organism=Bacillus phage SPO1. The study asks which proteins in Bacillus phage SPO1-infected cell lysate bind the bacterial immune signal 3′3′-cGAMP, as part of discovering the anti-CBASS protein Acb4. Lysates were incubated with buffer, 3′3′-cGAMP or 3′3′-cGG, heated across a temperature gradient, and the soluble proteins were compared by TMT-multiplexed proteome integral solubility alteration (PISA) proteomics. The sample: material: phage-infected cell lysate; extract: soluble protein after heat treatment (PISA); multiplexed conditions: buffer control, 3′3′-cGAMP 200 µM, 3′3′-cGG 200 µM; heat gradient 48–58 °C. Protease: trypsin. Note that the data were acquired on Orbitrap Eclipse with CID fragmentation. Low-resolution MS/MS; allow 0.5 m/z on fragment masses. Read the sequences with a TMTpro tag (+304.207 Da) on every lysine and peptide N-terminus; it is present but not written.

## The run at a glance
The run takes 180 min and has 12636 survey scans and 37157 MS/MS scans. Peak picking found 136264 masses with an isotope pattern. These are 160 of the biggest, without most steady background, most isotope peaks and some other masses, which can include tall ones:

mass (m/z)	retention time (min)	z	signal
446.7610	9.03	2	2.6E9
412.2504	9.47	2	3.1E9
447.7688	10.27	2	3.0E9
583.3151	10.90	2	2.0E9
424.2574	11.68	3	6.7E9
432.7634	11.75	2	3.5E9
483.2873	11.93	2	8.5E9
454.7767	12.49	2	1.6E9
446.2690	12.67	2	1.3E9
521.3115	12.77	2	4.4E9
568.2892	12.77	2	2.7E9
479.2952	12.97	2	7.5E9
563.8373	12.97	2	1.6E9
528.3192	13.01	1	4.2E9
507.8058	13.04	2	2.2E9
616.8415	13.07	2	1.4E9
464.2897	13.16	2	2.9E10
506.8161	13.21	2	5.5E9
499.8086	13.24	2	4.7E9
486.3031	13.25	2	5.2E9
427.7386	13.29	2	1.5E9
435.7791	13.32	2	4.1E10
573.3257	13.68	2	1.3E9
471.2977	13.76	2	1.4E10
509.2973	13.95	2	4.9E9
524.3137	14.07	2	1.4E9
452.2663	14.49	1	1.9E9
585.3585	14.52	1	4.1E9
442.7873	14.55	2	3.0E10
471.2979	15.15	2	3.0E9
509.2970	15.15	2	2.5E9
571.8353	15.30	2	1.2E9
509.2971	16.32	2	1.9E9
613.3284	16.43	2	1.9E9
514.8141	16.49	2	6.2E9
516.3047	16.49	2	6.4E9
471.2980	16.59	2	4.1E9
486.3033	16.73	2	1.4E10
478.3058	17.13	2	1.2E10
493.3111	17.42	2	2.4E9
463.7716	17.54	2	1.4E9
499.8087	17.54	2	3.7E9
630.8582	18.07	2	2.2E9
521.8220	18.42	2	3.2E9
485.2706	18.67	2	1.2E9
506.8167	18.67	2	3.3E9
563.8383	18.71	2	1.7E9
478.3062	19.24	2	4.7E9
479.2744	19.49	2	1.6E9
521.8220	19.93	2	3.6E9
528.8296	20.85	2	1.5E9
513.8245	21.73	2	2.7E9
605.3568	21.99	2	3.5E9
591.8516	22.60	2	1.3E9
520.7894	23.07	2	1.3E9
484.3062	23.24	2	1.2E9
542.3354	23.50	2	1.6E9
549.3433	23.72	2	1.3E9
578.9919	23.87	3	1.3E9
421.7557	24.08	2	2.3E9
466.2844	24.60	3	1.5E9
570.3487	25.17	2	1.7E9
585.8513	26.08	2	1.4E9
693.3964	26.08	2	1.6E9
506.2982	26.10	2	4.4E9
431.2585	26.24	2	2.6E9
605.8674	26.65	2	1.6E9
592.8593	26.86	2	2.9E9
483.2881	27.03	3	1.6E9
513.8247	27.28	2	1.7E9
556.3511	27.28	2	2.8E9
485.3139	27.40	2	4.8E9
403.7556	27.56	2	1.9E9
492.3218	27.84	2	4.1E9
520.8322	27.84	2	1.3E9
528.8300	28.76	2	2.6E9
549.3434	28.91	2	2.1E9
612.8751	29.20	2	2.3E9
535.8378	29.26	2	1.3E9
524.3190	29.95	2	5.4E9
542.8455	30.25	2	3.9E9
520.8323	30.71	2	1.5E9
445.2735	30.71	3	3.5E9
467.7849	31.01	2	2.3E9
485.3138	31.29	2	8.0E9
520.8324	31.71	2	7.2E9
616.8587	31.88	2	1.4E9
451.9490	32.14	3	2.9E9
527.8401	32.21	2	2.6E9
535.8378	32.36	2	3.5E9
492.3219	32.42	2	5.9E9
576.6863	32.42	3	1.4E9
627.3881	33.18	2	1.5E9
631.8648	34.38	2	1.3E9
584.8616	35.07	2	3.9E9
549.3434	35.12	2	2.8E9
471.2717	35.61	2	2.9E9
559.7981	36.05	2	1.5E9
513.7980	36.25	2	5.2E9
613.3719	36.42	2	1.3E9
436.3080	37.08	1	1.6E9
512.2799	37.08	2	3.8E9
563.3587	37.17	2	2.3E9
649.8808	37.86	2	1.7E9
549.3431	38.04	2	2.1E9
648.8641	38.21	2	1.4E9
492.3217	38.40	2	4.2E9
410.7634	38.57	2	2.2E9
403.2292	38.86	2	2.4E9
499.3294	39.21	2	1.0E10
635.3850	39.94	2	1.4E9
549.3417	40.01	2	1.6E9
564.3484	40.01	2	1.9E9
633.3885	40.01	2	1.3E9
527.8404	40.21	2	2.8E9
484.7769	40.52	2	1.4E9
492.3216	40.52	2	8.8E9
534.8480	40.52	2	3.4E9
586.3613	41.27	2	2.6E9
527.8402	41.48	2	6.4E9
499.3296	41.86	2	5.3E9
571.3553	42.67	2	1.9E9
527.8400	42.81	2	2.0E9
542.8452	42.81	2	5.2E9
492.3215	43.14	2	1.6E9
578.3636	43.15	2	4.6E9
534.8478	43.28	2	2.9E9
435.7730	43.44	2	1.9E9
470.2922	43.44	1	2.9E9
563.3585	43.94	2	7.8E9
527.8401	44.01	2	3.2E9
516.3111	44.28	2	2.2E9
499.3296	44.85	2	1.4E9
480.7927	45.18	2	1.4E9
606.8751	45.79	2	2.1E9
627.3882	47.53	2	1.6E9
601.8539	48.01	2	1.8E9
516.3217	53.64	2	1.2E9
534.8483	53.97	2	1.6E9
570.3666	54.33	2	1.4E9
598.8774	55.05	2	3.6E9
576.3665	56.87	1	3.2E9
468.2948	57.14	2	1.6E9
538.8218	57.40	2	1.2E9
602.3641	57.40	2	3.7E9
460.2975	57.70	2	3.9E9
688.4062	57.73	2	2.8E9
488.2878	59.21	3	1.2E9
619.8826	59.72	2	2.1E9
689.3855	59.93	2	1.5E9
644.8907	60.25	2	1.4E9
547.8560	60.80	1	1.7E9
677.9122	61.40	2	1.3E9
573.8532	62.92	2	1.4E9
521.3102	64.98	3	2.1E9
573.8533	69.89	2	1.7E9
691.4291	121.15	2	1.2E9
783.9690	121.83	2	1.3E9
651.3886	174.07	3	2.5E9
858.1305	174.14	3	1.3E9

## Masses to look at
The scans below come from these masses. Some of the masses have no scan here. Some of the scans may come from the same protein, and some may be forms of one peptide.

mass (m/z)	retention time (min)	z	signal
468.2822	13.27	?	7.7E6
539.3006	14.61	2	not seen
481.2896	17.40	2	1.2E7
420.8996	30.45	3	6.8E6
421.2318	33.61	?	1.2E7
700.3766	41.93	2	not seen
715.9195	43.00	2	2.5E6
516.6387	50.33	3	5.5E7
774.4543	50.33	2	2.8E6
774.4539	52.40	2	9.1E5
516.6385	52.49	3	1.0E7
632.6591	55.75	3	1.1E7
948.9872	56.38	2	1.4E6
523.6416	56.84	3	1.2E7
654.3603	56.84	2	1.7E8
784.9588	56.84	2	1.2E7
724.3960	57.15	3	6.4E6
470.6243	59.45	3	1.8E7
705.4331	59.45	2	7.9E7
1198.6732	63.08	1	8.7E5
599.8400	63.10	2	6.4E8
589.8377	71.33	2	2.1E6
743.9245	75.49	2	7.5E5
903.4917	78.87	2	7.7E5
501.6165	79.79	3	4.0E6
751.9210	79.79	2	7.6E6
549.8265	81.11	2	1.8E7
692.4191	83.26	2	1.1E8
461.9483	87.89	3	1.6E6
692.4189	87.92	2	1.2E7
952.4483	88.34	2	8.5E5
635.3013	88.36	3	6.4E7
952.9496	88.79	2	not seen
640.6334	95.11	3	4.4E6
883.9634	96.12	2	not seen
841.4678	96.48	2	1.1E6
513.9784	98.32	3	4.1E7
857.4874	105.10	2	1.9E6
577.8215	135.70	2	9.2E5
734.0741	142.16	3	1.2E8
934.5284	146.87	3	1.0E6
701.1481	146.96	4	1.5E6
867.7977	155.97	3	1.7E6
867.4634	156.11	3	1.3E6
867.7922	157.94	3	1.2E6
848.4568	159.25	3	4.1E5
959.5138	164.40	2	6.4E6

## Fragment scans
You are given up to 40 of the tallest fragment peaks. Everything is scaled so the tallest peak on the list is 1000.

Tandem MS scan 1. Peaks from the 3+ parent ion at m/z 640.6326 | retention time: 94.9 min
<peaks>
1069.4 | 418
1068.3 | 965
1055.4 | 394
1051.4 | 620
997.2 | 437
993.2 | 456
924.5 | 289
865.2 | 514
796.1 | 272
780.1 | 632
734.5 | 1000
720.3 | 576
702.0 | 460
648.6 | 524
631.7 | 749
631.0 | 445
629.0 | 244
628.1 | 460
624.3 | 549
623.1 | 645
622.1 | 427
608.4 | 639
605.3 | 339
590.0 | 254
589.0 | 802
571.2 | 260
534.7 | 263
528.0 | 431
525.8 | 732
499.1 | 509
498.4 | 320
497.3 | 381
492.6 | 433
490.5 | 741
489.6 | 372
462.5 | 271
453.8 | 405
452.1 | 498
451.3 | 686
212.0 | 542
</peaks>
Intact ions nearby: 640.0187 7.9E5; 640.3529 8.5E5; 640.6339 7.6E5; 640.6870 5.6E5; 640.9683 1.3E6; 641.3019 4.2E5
Fragment matches: y5 589.0; y6 702.0; y7 865.2; y9 993.2; y9^2 497.3; y13^3 462.5; b3 622.1; b5 780.1; b7^2 492.6; b8 1055.4; b8^2 528.0; b11^2 734.5; y10^2 or y5-H2O 571.2; y5 iso1 590.0
Sequence: DDSSAFGAYLHM[Dioxidation]GGR
Posterior probability: 85%
Next best: another sequence or form [15%]

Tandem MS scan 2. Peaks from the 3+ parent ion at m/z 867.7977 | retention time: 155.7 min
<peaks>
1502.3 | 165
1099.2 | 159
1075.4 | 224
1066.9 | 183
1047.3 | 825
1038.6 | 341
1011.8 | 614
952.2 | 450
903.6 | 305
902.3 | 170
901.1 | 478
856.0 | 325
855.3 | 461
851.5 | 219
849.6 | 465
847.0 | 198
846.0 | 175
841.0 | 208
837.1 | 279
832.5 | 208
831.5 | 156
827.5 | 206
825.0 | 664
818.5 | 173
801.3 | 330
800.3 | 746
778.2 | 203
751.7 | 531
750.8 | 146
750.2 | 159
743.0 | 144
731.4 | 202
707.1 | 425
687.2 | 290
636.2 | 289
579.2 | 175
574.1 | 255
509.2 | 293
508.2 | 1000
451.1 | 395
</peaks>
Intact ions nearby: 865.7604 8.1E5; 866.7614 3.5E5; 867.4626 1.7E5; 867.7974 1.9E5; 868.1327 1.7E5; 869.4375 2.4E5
Fragment matches: y1 451.1; y2 508.2; y3 579.2; y4 636.2; y5 750.2; y6 837.1; y7 952.2; y8 1099.2; y11^2 707.1; y15^2 901.1; b3 574.1; b4 687.2; b5 800.3; b12^2 751.7; b13^2 825.0; b17^2 1011.8; b18^2 1047.3; b19^2 1075.4; y2 iso1 509.2; b5 iso1 801.3
Sequence: GLVLITGDNQDAFDSNGAGK via the M+1 peak
Posterior probability: 99%
Next best: none found
Source protein: Gp21.9 (21.9, B6V2S8)

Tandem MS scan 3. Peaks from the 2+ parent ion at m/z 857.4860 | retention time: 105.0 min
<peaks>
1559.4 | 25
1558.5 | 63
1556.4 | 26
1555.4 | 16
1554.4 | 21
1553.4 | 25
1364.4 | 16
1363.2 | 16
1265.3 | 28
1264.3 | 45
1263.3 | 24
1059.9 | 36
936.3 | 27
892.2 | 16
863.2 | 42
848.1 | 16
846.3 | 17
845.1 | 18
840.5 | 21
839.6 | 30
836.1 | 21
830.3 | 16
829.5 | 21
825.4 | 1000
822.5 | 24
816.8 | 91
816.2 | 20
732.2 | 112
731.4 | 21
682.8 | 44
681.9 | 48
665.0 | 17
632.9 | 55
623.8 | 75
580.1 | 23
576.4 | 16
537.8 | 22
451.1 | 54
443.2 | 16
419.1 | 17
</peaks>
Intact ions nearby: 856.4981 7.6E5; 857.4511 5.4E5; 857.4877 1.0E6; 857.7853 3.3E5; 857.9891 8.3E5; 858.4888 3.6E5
Fragment matches: y1 451.1; y2 580.1; y5 936.3; b1 419.1; b5 892.2; b8 1263.3
Sequence: NM[Oxidation]VLNLEEK
Posterior probability: 65%
Next best: another sequence or form [35%]
Source protein: Gp21.9 (21.9, B6V2S8), if the peptide is right

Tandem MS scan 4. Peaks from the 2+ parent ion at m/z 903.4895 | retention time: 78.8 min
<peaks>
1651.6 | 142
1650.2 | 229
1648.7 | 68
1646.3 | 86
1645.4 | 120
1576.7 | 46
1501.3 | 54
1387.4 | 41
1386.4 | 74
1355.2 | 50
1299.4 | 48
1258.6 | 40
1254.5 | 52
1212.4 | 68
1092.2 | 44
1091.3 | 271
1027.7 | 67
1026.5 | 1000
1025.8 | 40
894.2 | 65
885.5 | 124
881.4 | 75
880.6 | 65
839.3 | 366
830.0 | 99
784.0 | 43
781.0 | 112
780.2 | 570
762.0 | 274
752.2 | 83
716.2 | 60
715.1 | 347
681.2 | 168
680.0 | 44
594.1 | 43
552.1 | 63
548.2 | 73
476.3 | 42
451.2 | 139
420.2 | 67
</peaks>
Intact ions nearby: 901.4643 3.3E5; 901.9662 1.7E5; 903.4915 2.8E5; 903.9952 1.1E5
Fragment matches: y1 451.2; y2 552.1; y3 715.1; y4 830.0; y6 1026.5; y8 1212.4; y9 1299.4; y10 1386.4; b1 420.2; b3 594.1; b4 681.2; b5 780.2; b8 1091.3; b9 1254.5; b10 1355.2; b5-H2O 762.0; a5 752.2; parent-H2O^2 894.2; y3 iso1 716.2; b5 iso1 781.0; b8 iso1 1092.2; y10 iso1 1387.4
Sequence: DSSSVPVDYTK
Posterior probability: 99%
Next best: none found

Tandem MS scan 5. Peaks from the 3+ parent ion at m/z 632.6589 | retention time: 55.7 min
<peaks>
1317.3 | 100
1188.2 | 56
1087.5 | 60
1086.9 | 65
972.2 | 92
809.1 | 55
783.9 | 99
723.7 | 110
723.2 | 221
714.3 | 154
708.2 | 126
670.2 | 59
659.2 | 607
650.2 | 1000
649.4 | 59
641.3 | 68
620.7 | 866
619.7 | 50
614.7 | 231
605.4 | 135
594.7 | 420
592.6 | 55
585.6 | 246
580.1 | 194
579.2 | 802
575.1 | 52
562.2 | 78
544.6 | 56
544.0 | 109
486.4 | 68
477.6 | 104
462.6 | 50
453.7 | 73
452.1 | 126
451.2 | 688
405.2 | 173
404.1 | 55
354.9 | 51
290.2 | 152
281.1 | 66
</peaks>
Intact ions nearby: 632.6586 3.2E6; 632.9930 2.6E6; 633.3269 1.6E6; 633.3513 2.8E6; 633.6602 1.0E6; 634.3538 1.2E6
Fragment matches: y1 451.2; y2 579.2; y2^2 290.2; y3 708.2; y4^2 405.2; y5^2 462.6; y9^2 649.4; b3 670.2; b6 972.2; b7 1087.5; b7^2 544.0; b8^2 594.7; b9 1317.3; b9^2 659.2; b10^2 723.7; y2-NH3 562.2; y5-H2O^2 453.7; b6-H2O^2 477.6; b8-H2O^2 585.6; b9-H2O^2 650.2; b10-H2O^2 or y10-NH3^2 714.3; y2 iso1 580.1
Sequence: M[Oxidation]FANSTDTEQK
Posterior probability: 99%
Next best: none found
Source protein: Gp21.9 (21.9, B6V2S8)

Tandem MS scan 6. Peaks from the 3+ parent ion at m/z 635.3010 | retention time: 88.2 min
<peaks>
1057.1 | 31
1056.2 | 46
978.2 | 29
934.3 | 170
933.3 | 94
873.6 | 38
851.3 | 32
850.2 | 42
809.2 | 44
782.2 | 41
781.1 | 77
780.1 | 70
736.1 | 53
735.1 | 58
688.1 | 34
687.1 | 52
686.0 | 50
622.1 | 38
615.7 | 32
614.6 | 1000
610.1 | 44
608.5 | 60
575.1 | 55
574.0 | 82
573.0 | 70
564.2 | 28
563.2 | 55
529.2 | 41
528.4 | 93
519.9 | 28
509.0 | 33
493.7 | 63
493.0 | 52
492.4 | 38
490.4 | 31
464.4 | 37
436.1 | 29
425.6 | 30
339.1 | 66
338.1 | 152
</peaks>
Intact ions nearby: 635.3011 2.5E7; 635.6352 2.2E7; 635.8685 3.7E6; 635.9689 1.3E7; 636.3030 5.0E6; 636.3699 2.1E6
Against scan 1, this peptide measures about 15.99 Da lighter. Recurring here: scan 1's b3, b5 and b8^2. Moved by the same mass: scan 1's y5 to 573.0, y6 to 686.0.
Fragment matches: y4 436.1; y5 573.0; y6 686.0; b3 622.1; b5 780.1; b8^2 528.4
Sequence: DDSSAFGAYLHM[Oxidation]GGR
Posterior probability: 90%
Next best: none found

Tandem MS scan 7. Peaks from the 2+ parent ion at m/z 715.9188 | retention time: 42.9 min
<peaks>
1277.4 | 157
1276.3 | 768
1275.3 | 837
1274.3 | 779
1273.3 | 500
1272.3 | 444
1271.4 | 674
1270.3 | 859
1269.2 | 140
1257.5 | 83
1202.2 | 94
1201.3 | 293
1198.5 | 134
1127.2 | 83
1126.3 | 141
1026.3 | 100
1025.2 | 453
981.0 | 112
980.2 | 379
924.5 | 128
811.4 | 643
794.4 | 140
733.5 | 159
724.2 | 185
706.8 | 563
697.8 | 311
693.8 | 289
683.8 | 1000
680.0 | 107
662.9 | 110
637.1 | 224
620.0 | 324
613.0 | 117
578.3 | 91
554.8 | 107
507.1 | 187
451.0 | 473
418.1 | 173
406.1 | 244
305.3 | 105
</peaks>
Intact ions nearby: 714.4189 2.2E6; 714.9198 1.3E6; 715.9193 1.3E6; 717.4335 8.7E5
Fragment matches: y1 451.0; y3 637.1; y4 724.2; y5 811.4; y6 924.5; y7 1025.2; b1 406.1; b2 507.1; b3 620.0; b5 794.4; b7 980.2; parent-H2O^2 706.8; b7 iso1 981.0; y7 iso1 1026.3
Sequence: TTLSSGEK
Posterior probability: 99%
Next best: none found
Source protein: Gp21.9 (21.9, B6V2S8)

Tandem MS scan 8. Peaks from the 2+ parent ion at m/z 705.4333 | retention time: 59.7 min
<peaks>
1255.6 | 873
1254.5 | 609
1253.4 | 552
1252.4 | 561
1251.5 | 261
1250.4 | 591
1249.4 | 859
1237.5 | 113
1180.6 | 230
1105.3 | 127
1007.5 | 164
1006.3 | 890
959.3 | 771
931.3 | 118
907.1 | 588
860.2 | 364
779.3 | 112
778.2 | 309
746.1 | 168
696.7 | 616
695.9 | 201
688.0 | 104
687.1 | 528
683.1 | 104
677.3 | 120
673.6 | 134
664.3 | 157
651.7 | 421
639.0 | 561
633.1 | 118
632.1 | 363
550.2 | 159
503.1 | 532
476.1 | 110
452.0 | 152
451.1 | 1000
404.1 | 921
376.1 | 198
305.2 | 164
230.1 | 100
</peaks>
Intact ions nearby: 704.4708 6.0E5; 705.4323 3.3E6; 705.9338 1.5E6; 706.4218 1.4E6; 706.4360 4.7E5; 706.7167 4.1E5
Fragment matches: y1 451.1; y2 550.2; y3 664.3; y4 778.2; y5 907.1; y6 1006.3; b1 404.1; b2 503.1; b3 632.1; b4 746.1; b5 860.2; b6 959.3; a1 376.1; a6 931.3; y1 iso1 452.0; b3 iso1 633.1; y4 iso1 779.3; y6 iso1 1007.5
Sequence: VVENNVK
Posterior probability: 99%
Next best: none found

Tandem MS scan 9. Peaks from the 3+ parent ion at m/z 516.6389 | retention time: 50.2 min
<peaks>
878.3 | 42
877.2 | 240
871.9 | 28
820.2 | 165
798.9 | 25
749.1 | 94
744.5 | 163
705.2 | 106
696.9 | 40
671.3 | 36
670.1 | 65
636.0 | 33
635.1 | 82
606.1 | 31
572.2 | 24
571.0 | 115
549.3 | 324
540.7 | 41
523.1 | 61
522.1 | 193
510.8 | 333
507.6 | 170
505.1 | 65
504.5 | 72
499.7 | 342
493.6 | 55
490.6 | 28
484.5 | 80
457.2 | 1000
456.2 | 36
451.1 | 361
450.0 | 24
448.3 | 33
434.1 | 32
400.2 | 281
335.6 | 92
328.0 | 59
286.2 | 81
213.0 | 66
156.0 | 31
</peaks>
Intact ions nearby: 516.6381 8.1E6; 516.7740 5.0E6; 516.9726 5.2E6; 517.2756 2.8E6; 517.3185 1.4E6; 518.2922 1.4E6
Fragment matches: y1 451.1; y2 522.1; y3 635.1; y4 749.1; b2 571.0; b2^2 286.2; b3 670.1; b3^2 335.6; b4^2 400.2; b5^2 457.2; b7^2 549.3; b6-H2O^2 504.5; y2 iso1 523.1; b2 iso1 572.2; y3 iso1 636.0; b3 iso1 671.3
Sequence: EHVENLAK
Posterior probability: 99%
Next best: none found

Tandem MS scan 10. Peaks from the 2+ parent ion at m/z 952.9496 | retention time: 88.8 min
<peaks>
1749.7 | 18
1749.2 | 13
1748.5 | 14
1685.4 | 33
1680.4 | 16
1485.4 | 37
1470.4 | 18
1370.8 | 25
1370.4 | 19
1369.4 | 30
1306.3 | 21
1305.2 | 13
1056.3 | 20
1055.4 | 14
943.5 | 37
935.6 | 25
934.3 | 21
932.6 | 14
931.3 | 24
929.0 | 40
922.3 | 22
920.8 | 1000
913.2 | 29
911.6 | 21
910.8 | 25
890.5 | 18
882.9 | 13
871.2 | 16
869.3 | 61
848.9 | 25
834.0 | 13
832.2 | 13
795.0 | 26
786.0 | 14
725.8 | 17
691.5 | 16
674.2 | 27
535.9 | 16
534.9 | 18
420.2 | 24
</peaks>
Fragment matches: -
Sequence: none found

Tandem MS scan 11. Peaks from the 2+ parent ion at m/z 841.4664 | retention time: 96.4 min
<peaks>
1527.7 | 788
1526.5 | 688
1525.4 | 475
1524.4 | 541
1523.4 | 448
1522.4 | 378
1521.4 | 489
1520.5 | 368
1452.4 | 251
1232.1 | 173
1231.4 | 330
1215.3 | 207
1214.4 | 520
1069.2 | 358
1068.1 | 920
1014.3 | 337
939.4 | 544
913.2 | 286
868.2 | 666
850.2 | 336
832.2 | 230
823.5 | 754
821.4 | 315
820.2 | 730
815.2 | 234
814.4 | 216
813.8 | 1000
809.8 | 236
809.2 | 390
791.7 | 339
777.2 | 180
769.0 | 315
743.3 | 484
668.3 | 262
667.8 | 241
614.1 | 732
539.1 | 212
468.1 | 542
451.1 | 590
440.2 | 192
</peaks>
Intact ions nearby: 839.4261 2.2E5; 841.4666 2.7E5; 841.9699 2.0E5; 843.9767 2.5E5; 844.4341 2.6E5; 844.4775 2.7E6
Fragment matches: y1 451.1; y2 614.1; y3 743.3; y4 814.4; y5 913.2; y6 1014.3; y8 1214.4; b1 468.1; b2 539.1; b5 868.2; b6 939.4; b8 1231.4; b5-H2O 850.2; a1 440.2; parent-H2O^2 832.2; y8 iso1 1215.3
Sequence: YAETVAEYK
Posterior probability: 99%
Next best: none found
Source protein: Gp21.9 (21.9, B6V2S8)

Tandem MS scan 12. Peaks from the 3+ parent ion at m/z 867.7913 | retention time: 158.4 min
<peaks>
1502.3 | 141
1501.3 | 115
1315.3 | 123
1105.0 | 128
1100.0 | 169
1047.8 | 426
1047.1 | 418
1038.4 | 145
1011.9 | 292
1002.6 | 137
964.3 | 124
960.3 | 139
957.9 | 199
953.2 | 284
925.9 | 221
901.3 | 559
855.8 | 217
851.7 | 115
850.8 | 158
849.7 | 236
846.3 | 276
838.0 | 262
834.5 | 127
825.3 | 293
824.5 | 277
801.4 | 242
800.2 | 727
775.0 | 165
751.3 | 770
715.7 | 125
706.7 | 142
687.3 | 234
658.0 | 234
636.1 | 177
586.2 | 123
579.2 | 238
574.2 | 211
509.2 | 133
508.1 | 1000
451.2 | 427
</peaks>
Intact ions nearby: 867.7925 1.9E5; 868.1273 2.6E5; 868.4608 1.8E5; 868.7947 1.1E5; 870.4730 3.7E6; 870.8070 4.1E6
Fragment matches: y1 451.2; y2 508.1; y3 579.2; y4 636.1; y6 838.0; y7 953.2; y9^2 586.2; y16^2 957.9; b3 574.2; b4 687.3; b5 800.2; b10 1315.3; b10^2 658.0; b11^2 715.7; b13^2 825.3; b15^2 925.9; b17^2 1011.9; b18^2 1047.8; b11-H2O^2 706.7; b18-H2O^2 1038.4; y5 or b12^2 751.3; y15^2 or b6 901.3; y2 iso1 509.2; b5 iso1 801.4
Sequence: GLVLITGDNQDAFDSN[Deamidated]GAGK
Posterior probability: 98%
Next best: none found
Source protein: Gp21.9 (21.9, B6V2S8)

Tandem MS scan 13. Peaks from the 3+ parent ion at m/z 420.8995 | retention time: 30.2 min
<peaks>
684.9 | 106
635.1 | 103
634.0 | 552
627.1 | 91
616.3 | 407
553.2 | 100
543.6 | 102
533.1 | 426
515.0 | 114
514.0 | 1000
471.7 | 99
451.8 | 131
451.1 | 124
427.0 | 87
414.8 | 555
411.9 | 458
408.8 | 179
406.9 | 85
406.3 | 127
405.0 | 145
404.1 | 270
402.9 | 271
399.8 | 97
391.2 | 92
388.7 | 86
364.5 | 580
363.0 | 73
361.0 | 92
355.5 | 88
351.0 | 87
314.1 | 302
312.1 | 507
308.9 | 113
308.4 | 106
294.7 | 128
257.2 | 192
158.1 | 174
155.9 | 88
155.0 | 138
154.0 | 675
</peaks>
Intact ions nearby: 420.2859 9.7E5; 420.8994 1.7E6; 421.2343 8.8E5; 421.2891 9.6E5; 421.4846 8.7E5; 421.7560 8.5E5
Fragment matches: y2 312.1; y3 427.0; y4 514.0; y5 627.1; y5^2 314.1; y6^2 364.5; b2 533.1; b7^2 543.6; b5-H2O^2 408.8; parent-H2O^3 414.8; y4 iso1 515.0
Sequence: VETLSDHR
Posterior probability: 99%
Next best: none found

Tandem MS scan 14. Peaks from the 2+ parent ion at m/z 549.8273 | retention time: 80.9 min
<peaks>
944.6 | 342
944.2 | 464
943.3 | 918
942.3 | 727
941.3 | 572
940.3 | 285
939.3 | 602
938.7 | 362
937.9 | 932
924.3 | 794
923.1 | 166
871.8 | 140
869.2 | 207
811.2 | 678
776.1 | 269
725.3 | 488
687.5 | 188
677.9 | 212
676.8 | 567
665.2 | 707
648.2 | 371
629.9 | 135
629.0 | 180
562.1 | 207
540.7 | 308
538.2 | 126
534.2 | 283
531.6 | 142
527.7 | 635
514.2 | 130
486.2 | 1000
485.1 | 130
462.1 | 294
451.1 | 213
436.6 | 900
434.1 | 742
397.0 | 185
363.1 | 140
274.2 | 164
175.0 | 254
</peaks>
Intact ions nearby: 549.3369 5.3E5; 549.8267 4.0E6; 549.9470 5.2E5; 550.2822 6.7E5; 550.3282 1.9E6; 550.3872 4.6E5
Fragment matches: -
Sequence: no peptide assigned

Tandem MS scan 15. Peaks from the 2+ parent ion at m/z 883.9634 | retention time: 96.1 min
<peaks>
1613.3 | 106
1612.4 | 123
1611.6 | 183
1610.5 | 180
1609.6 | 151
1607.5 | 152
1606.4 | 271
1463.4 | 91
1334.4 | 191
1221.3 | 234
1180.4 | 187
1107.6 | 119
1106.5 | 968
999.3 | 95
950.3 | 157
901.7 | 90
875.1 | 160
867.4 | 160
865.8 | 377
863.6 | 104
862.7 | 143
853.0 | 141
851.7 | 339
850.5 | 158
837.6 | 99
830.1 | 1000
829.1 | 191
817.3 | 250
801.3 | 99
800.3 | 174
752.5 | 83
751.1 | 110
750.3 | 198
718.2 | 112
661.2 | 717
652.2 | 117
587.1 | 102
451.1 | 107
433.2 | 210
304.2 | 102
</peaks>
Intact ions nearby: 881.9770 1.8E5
Fragment matches: y2 304.2; y5 587.1; y6 750.3; y8 950.3; y10 1106.5; y11 1221.3; b3 661.2; b4 718.2; b5 817.3; b8 1180.4; b11 1463.4; b5-NH3 800.3; b7-H2O 999.3; b1 or y3 433.2; y12 or b10 1334.4; parent-H2O^2 875.1; b5-NH3 iso1 801.3; y10 iso1 1107.6
Sequence: QLDGVTVYGPEER
Posterior probability: 99%
Next best: none found

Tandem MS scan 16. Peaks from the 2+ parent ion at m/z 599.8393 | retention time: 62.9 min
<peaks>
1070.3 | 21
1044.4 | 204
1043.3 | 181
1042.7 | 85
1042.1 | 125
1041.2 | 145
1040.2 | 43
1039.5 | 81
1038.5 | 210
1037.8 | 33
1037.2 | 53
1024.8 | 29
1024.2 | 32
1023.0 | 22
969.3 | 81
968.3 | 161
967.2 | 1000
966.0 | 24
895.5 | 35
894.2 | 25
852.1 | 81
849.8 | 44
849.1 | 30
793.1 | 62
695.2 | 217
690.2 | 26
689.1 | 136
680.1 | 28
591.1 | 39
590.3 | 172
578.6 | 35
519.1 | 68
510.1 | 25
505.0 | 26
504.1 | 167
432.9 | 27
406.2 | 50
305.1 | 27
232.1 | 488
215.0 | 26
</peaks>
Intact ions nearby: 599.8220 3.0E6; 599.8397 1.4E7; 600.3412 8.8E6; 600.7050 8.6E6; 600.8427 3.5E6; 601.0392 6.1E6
Fragment matches: y2 232.1; y4 510.1; y5^2 305.1; y6 680.1; y7 793.1; b1 406.2; b2 519.1; b3 590.3; b4 689.1; b5 852.1; b6 967.2; b7 1024.2; b4 iso1 690.2; b6 iso1 968.3
Sequence: TIAVYDGR
Posterior probability: 99%
Next best: none found

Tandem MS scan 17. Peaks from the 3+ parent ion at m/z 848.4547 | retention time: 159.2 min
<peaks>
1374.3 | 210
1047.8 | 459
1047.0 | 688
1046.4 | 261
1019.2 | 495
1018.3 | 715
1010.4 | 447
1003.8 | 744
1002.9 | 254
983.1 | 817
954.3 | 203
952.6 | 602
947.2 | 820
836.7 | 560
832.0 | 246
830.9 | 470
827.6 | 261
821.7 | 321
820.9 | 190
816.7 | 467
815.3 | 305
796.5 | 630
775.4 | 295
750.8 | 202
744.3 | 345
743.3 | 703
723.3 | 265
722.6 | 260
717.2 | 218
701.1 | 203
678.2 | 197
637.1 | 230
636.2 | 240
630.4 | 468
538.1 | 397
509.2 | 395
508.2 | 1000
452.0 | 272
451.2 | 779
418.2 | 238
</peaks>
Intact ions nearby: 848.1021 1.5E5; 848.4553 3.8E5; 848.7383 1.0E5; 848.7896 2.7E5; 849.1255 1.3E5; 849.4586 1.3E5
Relative to scan 12, this peptide measures about 58.01 Da lighter. Shared peaks include that scan's y1, y2 and y4. Shifted by that mass, divided by the ion's charge: that scan's b13^2 to 796.5 (b12^2 here), b17^2 to 983.1 (b16^2 here), b18^2 to 1018.3 (b17^2 here).
Fragment matches: y1 451.2; y2 508.2; y4 636.2; y7 952.6; y13^2 821.7; b1 418.2; b3 630.4; b4 743.3; b11^2 723.3; b12^2 796.5; b15^2 954.3; b16^2 983.1; b17^2 1018.3; b18^2 1047.0; b10-H2O^2 678.2; y1 iso1 452.0; y2 iso1 509.2; b4 iso1 744.3
Sequence: LVLITGDNQDAFDSNGAGK
Posterior probability: 99%
Next best: none found
Source protein: Gp21.9 (21.9, B6V2S8)

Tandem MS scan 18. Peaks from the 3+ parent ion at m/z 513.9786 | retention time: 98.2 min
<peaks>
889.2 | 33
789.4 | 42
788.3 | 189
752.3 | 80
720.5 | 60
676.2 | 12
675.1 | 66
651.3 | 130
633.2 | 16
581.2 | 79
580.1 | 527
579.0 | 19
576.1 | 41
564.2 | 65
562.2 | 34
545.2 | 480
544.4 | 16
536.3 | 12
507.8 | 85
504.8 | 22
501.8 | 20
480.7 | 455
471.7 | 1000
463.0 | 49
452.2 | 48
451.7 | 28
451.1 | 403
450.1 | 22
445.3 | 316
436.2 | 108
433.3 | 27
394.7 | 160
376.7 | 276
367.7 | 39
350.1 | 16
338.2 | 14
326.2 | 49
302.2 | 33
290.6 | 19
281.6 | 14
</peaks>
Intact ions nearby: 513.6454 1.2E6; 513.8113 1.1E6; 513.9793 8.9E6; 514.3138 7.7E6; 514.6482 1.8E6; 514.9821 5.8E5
Fragment matches: y1 451.1; y2 580.1; y3 651.3; y3^2 326.2; y4 752.3; y4^2 376.7; b4 675.1; b5 788.3; b5^2 394.7; b6 889.2; b6^2 445.3; b7^2 480.7; b8^2 545.2; y4-H2O^2 367.7; b6-H2O^2 436.2; b7-H2O^2 471.7; parent-H2O^3 507.8; y2 iso1 581.2; b4 iso1 676.2; b5 iso1 789.4
Sequence: AGELITAEK
Posterior probability: 99%
Next best: none found

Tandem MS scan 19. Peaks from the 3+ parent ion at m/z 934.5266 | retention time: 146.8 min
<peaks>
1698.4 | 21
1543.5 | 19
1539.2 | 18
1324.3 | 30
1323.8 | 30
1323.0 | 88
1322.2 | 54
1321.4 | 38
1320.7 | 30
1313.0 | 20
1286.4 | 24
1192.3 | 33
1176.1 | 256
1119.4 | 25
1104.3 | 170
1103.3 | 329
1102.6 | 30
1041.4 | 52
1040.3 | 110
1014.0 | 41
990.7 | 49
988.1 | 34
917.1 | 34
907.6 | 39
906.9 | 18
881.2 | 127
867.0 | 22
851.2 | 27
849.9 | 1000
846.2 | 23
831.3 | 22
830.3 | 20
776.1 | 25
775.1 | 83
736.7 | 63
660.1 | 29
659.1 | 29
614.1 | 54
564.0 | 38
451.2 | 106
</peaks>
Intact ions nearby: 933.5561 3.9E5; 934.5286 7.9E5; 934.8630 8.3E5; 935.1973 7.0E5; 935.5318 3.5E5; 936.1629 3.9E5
Fragment matches: y1 451.2; y2 614.1; y4 830.3; y6 1040.3; y7^2 736.7; y9^2 849.9; y10^2 907.6; y13^2 1014.0; y16^2 1192.3; b4 775.1; b5 846.2; b6 917.1; b7 988.1; b8 1103.3; b11^2 881.2; b16^2 1176.1; b4 iso1 776.1; y6 iso1 1041.4; b8 iso1 1104.3
Sequence: LLEDAAADPEKPISEYK
Posterior probability: 99%
Next best: none found

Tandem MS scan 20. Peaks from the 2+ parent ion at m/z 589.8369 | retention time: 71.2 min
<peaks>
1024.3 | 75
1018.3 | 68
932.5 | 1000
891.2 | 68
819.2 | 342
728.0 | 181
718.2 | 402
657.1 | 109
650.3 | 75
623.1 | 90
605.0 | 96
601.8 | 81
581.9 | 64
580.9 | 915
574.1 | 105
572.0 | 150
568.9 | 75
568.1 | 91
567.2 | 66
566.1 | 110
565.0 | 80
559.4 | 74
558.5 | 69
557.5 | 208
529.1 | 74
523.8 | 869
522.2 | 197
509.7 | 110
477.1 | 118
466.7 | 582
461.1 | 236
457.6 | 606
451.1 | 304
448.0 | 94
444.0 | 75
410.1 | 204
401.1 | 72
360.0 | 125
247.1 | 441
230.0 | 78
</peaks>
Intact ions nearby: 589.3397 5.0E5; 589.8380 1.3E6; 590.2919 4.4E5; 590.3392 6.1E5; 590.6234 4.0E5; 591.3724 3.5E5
Fragment matches: y2 247.1; y3 360.0; y4 461.1; y5 574.1; b2 477.1; b3 605.0; b4 718.2; b5 819.2; b6 932.5; y2-NH3 230.0; y4-NH3 444.0; parent-H2O^2 580.9
Sequence: ATQITLNN
Posterior probability: 99%
Next best: none found

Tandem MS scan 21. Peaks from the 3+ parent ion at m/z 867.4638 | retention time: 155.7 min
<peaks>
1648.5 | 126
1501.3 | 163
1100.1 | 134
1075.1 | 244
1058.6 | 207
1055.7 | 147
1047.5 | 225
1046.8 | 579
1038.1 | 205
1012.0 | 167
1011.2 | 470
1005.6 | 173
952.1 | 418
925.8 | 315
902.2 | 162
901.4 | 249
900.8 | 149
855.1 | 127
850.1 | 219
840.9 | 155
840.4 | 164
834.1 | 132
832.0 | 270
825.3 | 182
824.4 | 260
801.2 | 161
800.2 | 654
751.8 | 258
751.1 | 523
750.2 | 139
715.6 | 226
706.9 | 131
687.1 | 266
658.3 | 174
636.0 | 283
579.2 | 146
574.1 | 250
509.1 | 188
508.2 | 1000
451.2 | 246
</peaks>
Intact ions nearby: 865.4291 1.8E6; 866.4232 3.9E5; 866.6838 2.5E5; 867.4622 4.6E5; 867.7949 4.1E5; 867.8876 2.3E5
Compared with scan 12, the neutral mass is about 0.98 Da lighter. The peaks in common include scan 12's b5, b10^2, b11^2, b15^2, y1, y2, y3 and y4.
Fragment matches: y1 451.2; y2 508.2; y3 579.2; y4 636.0; y5 750.2; y7 952.1; y14^2 850.1; y15^2 900.8; b3 574.1; b4 687.1; b5 800.2; b6 901.4; b10^2 658.3; b11^2 715.6; b12^2 751.1; b13 1648.5; b15^2 925.8; b17^2 1011.2; b18^2 1046.8; b11-H2O^2 or y11^2 706.9; y2 iso1 509.1; b5 iso1 801.2
Sequence: GLVLITGDNQDAFDSNGAGK
Posterior probability: 99%
Next best: none found
Source protein: Gp21.9 (21.9, B6V2S8)

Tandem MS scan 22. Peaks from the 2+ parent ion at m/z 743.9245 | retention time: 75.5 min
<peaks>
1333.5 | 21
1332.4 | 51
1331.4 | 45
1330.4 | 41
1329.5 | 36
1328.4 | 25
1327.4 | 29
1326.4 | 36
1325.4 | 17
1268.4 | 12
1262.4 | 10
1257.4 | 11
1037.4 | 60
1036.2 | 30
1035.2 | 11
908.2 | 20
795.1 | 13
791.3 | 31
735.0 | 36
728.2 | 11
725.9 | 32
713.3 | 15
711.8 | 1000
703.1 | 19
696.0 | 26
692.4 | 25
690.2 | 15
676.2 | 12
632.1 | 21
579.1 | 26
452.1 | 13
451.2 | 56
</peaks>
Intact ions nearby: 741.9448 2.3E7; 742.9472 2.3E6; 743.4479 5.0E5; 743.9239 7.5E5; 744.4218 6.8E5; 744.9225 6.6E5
Fragment matches: y1 451.2; y2 579.1; y3 692.4; y4 791.3; b3 696.0; b6 1036.2
Sequence: M[Oxidation]EDVLQK
Posterior probability: 90%
Next best: none found

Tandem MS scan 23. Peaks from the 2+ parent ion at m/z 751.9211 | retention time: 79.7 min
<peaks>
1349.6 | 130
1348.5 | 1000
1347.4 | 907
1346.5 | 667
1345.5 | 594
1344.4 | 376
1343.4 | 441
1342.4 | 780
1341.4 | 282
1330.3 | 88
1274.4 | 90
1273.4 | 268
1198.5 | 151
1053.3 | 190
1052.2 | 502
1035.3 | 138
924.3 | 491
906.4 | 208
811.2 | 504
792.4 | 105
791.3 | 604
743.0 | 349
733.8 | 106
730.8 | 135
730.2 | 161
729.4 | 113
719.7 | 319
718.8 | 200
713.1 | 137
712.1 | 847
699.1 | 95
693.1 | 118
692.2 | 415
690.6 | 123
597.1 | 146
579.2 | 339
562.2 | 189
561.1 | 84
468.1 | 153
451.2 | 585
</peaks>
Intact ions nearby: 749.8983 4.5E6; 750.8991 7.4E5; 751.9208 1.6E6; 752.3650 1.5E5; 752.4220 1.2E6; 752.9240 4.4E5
Relative to scan 22, this peptide measures about 15.99 Da heavier. The peaks in common include scan 22's y1, y2, y3 and y4. Moved by the same mass: scan 22's b3 to 712.1, b6 to 1052.2.
Fragment matches: y1 451.2; y2 579.2; y3 692.2; y4 791.3; y5 906.4; b1 468.1; b2 597.1; b3 712.1; b4 811.2; b5 924.3; b6 1052.2; y2-H2O 561.1; y2-NH3 562.2; b6-NH3 or y6 1035.3; parent-H2O^2 743.0; y3 iso1 693.1; b3 iso1 713.1; y4 iso1 792.4; b6 iso1 1053.3
Sequence: M[Dioxidation]EDVLQK
Posterior probability: 90%
Next best: none found

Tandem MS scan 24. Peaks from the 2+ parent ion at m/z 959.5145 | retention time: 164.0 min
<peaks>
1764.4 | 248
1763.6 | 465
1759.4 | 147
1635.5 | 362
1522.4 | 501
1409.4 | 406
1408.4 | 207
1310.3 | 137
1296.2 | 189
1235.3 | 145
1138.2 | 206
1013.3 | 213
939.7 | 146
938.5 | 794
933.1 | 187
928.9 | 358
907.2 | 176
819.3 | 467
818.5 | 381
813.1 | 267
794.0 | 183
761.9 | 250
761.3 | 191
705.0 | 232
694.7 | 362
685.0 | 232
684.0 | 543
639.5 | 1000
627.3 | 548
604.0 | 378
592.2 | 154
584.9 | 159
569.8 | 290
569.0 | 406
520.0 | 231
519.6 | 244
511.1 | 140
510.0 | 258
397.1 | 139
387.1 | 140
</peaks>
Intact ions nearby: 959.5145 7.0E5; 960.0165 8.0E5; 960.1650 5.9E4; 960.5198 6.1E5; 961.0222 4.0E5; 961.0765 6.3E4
Fragment matches: y3 397.1; y4 510.0; y10^2 569.0; b3 684.0; b10 1408.4; b3 iso1 685.0
Sequence: DYTPQEVSAIILQH
Posterior probability: 30%
Next best: another sequence or form [70%]

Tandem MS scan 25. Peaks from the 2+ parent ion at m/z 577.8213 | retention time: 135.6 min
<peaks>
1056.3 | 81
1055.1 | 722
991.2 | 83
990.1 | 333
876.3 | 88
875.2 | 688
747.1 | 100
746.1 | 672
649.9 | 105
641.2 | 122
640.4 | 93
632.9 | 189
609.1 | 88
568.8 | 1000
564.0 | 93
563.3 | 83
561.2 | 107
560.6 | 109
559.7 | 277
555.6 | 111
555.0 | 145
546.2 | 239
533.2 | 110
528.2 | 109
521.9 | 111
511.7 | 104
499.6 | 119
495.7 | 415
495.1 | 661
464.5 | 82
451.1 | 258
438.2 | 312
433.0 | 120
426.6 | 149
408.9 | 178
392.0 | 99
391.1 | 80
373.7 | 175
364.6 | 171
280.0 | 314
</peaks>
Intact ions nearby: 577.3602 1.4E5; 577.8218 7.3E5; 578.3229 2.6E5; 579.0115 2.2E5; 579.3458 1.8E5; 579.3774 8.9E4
Fragment matches: y2 280.0; y3 408.9; y4 521.9; y5 609.1; b1 433.0; b2 546.2; b3 632.9; b4 746.1; b5 875.2; y3-H2O 391.1; y3-NH3 392.0; b2-H2O 528.2; parent-H2O^2 568.8; b4 iso1 747.1; b5 iso1 876.3
Sequence: QISIENF
Posterior probability: 95%
Next best: none found
Source protein: Gp21.9 (21.9, B6V2S8)

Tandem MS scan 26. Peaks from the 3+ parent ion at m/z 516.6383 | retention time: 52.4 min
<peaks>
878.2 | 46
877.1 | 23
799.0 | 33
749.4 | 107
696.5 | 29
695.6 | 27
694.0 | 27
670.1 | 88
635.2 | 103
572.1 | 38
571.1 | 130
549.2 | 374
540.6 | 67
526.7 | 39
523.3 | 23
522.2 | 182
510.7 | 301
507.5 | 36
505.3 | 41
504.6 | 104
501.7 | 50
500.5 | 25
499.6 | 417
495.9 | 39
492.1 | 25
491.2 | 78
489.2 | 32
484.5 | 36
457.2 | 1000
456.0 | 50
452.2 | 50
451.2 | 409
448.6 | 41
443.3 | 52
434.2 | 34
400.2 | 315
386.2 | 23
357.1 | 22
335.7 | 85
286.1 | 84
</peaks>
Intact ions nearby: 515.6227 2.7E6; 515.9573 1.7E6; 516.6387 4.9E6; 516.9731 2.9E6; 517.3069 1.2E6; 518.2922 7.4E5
Same precursor as scan 9, but 2 min later. Recurring here: that scan's b3^2, b4^2, b5^2, b7^2, y1, y2, y3 and y4.
Fragment matches: y1 451.2; y2 522.2; y3 635.2; y4 749.4; y5 878.2; y6^2 489.2; b2 571.1; b2^2 286.1; b3 670.1; b3^2 335.7; b4^2 400.2; b5^2 457.2; b7^2 549.2; b6-H2O^2 504.6; parent-H2O^3 510.7; y1 iso1 452.2; y2 iso1 523.3; b2 iso1 572.1
Sequence: EHVENLAK
Posterior probability: 99%
Next best: none found

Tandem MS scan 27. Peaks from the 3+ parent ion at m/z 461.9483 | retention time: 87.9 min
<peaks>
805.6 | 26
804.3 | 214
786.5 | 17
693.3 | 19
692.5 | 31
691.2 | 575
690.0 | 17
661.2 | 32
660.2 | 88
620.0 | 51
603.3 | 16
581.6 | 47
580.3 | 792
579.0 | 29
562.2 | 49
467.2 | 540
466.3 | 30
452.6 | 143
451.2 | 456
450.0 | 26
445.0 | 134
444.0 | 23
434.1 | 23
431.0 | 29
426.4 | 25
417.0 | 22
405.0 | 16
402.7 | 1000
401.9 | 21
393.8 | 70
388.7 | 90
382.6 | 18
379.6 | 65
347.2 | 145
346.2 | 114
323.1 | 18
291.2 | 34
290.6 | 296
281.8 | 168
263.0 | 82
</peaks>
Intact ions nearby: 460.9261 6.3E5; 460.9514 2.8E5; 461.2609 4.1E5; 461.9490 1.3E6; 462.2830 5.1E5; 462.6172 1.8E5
Fragment matches: y1 451.2; y2 580.3; y2^2 290.6; y3^2 347.2; b4 691.2; b4^2 346.2; b5 804.3; b5^2 402.7; b6^2 467.2; y1-NH3 434.1; y2-H2O 562.2; b5-H2O^2 393.8
Sequence: VSEALEK
Posterior probability: 90%
Next best: none found

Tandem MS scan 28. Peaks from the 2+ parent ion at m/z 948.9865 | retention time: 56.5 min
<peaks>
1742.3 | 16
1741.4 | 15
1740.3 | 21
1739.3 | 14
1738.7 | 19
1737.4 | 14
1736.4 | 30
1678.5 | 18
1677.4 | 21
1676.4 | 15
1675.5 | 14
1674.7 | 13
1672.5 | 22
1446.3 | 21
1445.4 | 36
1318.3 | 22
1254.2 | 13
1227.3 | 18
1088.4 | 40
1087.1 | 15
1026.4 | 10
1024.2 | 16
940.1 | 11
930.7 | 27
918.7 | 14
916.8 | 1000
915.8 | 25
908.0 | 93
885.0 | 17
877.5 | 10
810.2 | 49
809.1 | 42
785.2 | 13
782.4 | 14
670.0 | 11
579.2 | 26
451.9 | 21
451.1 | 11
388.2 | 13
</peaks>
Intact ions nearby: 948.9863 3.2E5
Fragment matches: y1 451.1; y2 579.2; y4 809.1; b1 451.9; b10 1445.4; b10 iso1 1446.3
Sequence: M[Oxidation]FANSTDTEQK via the M+1 peak
Posterior probability: 50%
Next best: M[Oxidation]FAN[Deamidated]STDTEQK [10%]; another sequence or form [40%]
Source protein: Gp21.9 (21.9, B6V2S8), if the peptide is right

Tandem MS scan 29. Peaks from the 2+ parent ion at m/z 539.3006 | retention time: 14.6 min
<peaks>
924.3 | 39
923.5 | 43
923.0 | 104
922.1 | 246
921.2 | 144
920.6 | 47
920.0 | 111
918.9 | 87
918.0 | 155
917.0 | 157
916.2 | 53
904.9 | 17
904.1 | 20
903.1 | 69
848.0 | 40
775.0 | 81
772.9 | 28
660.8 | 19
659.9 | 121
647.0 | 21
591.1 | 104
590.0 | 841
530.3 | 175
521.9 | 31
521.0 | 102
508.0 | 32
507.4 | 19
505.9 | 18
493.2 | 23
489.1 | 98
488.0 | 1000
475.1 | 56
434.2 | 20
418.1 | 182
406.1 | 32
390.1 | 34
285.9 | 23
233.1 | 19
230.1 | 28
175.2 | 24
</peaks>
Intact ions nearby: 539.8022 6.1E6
Fragment matches: y4 488.0; y6 659.9; b1 418.1; b2 475.1; b3 590.0; b4 647.0; b5 775.0; b6 903.1; y2-NH3 285.9; a1 390.1; parent-H2O^2 530.3; y4 iso1 489.1; b3 iso1 591.1; y6 iso1 660.8; b6 iso1 904.1
Sequence: IGDGQQR
Posterior probability: 98%
Next best: none found

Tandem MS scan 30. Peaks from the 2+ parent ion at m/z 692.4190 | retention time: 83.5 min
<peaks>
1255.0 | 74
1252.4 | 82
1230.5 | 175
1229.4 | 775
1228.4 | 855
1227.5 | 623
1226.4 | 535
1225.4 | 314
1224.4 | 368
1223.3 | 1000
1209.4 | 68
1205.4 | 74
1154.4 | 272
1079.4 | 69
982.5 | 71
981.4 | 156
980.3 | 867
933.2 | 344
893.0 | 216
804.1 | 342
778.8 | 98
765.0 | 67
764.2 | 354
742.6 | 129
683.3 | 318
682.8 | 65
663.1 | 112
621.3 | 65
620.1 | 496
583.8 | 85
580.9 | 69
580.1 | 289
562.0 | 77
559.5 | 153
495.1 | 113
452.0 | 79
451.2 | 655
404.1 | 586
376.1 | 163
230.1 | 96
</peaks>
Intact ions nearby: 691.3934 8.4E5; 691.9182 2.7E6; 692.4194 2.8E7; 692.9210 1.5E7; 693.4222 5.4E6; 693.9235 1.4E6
The same neutral mass as scan 27, in a different charge state, but 4 min earlier. The peaks in common include that scan's b5, y1 and y2.
Fragment matches: y1 451.2; y2 580.1; y4 764.2; y6 980.3; b1 404.1; b3 620.1; b5 804.1; b6 933.2; y2-H2O 562.0; a1 376.1; a4 663.1; parent-H2O^2 683.3; y1 iso1 452.0; y2 iso1 580.9; b3 iso1 621.3; y6 iso1 981.4
Sequence: VSEALEK
Posterior probability: 75%
Next best: another sequence or form [25%]

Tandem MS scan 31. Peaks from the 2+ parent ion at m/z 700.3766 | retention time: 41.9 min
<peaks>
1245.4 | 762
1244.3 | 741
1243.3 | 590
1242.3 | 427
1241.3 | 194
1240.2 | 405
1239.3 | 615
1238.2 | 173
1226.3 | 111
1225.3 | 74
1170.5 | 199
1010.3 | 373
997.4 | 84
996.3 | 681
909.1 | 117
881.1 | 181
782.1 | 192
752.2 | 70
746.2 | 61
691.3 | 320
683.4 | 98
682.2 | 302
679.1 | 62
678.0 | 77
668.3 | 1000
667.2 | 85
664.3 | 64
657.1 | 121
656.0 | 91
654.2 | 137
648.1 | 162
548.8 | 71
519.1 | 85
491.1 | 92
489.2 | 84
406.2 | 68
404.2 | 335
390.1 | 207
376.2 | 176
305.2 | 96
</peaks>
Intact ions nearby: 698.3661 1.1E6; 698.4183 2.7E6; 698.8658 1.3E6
Fragment matches: y3 390.1; y4 519.1; y6 746.2; y7 909.1; y8 996.3; b1 404.2; b2 491.1; b3 654.2; b4 782.1; b5 881.1; b6 1010.3; b8 1225.3; a1 376.2; parent-H2O^2 691.3; y8 iso1 997.4
Sequence: VSYQVENTR
Posterior probability: 99%
Next best: none found

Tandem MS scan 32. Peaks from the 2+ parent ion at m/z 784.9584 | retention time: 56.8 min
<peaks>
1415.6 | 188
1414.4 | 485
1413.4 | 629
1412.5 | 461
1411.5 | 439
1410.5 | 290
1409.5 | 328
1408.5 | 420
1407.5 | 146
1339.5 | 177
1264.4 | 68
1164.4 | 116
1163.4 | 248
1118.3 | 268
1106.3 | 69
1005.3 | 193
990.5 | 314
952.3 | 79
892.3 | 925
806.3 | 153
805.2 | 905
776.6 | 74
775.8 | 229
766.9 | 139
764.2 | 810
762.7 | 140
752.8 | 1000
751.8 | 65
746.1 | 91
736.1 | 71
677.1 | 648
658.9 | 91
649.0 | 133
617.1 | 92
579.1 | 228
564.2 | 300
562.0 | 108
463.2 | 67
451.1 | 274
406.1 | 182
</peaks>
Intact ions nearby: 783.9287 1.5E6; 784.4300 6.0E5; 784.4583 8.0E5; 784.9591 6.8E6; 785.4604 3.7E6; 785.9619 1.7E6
Fragment matches: y1 451.1; y2 579.1; y4 805.2; y5 892.3; y6 1005.3; y7 1106.3; y8 1163.4; b1 406.1; b2 463.2; b3 564.2; b4 677.1; b5 764.2; b7 990.5; b8 1118.3; y2-NH3 562.0; b5-H2O 746.1; a5 736.1; parent-H2O^2 775.8; y4 iso1 806.3; y8 iso1 1164.4
Sequence: TGTISPEQK
Posterior probability: 99%
Next best: none found

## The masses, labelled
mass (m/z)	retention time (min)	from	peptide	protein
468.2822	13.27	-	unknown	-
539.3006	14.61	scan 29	IGDGQQR	-
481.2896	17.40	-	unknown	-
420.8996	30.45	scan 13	VETLSDHR	-
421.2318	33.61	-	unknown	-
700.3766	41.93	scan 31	VSYQVENTR	-
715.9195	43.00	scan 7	TTLSSGEK	Gp21.9 (B6V2S8)
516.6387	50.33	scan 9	EHVENLAK	-
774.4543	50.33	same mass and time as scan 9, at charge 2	EHVENLAK	-
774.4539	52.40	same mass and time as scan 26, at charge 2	EHVENLAK	-
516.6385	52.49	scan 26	EHVENLAK	-
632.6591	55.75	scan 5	M[Oxidation]FANSTDTEQK	Gp21.9 (B6V2S8)
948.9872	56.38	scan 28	M[Oxidation]FANSTDTEQK via the M+1 peak (uncertain)	Gp21.9 (B6V2S8), if the peptide is right
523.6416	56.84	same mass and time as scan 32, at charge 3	TGTISPEQK	-
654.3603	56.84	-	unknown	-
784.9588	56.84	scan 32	TGTISPEQK	-
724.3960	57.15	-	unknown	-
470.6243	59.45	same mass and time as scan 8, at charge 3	VVENNVK	-
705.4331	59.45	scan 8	VVENNVK	-
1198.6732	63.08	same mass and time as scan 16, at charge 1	TIAVYDGR	-
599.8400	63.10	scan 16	TIAVYDGR	-
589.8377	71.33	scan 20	ATQITLNN	-
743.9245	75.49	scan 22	M[Oxidation]EDVLQK	-
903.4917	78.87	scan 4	DSSSVPVDYTK	-
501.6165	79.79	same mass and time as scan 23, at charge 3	M[Dioxidation]EDVLQK	-
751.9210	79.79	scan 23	M[Dioxidation]EDVLQK	-
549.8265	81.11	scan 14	unknown	-
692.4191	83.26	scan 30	VSEALEK (uncertain)	-
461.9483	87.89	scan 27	VSEALEK	-
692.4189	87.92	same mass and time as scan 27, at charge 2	VSEALEK	-
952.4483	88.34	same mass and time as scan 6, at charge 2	DDSSAFGAYLHM[Oxidation]GGR	-
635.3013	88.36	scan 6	DDSSAFGAYLHM[Oxidation]GGR	-
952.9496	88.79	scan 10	unknown	-
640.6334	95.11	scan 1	DDSSAFGAYLHM[Dioxidation]GGR	-
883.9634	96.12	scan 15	QLDGVTVYGPEER	-
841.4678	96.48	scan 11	YAETVAEYK	Gp21.9 (B6V2S8)
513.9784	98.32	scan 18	AGELITAEK	-
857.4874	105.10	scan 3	NM[Oxidation]VLNLEEK (uncertain)	Gp21.9 (B6V2S8), if the peptide is right
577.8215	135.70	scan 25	QISIENF	Gp21.9 (B6V2S8)
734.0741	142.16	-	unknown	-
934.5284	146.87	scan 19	LLEDAAADPEKPISEYK	-
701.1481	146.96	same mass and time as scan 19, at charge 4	LLEDAAADPEKPISEYK	-
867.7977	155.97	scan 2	GLVLITGDNQDAFDSNGAGK via the M+1 peak	Gp21.9 (B6V2S8)
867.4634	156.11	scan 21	GLVLITGDNQDAFDSNGAGK	Gp21.9 (B6V2S8)
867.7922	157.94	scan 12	GLVLITGDNQDAFDSN[Deamidated]GAGK	Gp21.9 (B6V2S8)
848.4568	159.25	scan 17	LVLITGDNQDAFDSNGAGK	Gp21.9 (B6V2S8)
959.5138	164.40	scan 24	DYTPQEVSAIILQH (only a guess)	-

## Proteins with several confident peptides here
- Scans 2, 5, 7, 11, 12, 17, 21 and 25: 6 peptides of Gp21.9 (21.9, B6V2S8). These scans cover residues 5-11, 25-44, 152-162, 388-396 and 514-521 of its 637 residues. Scans 3 and 28 may belong here too.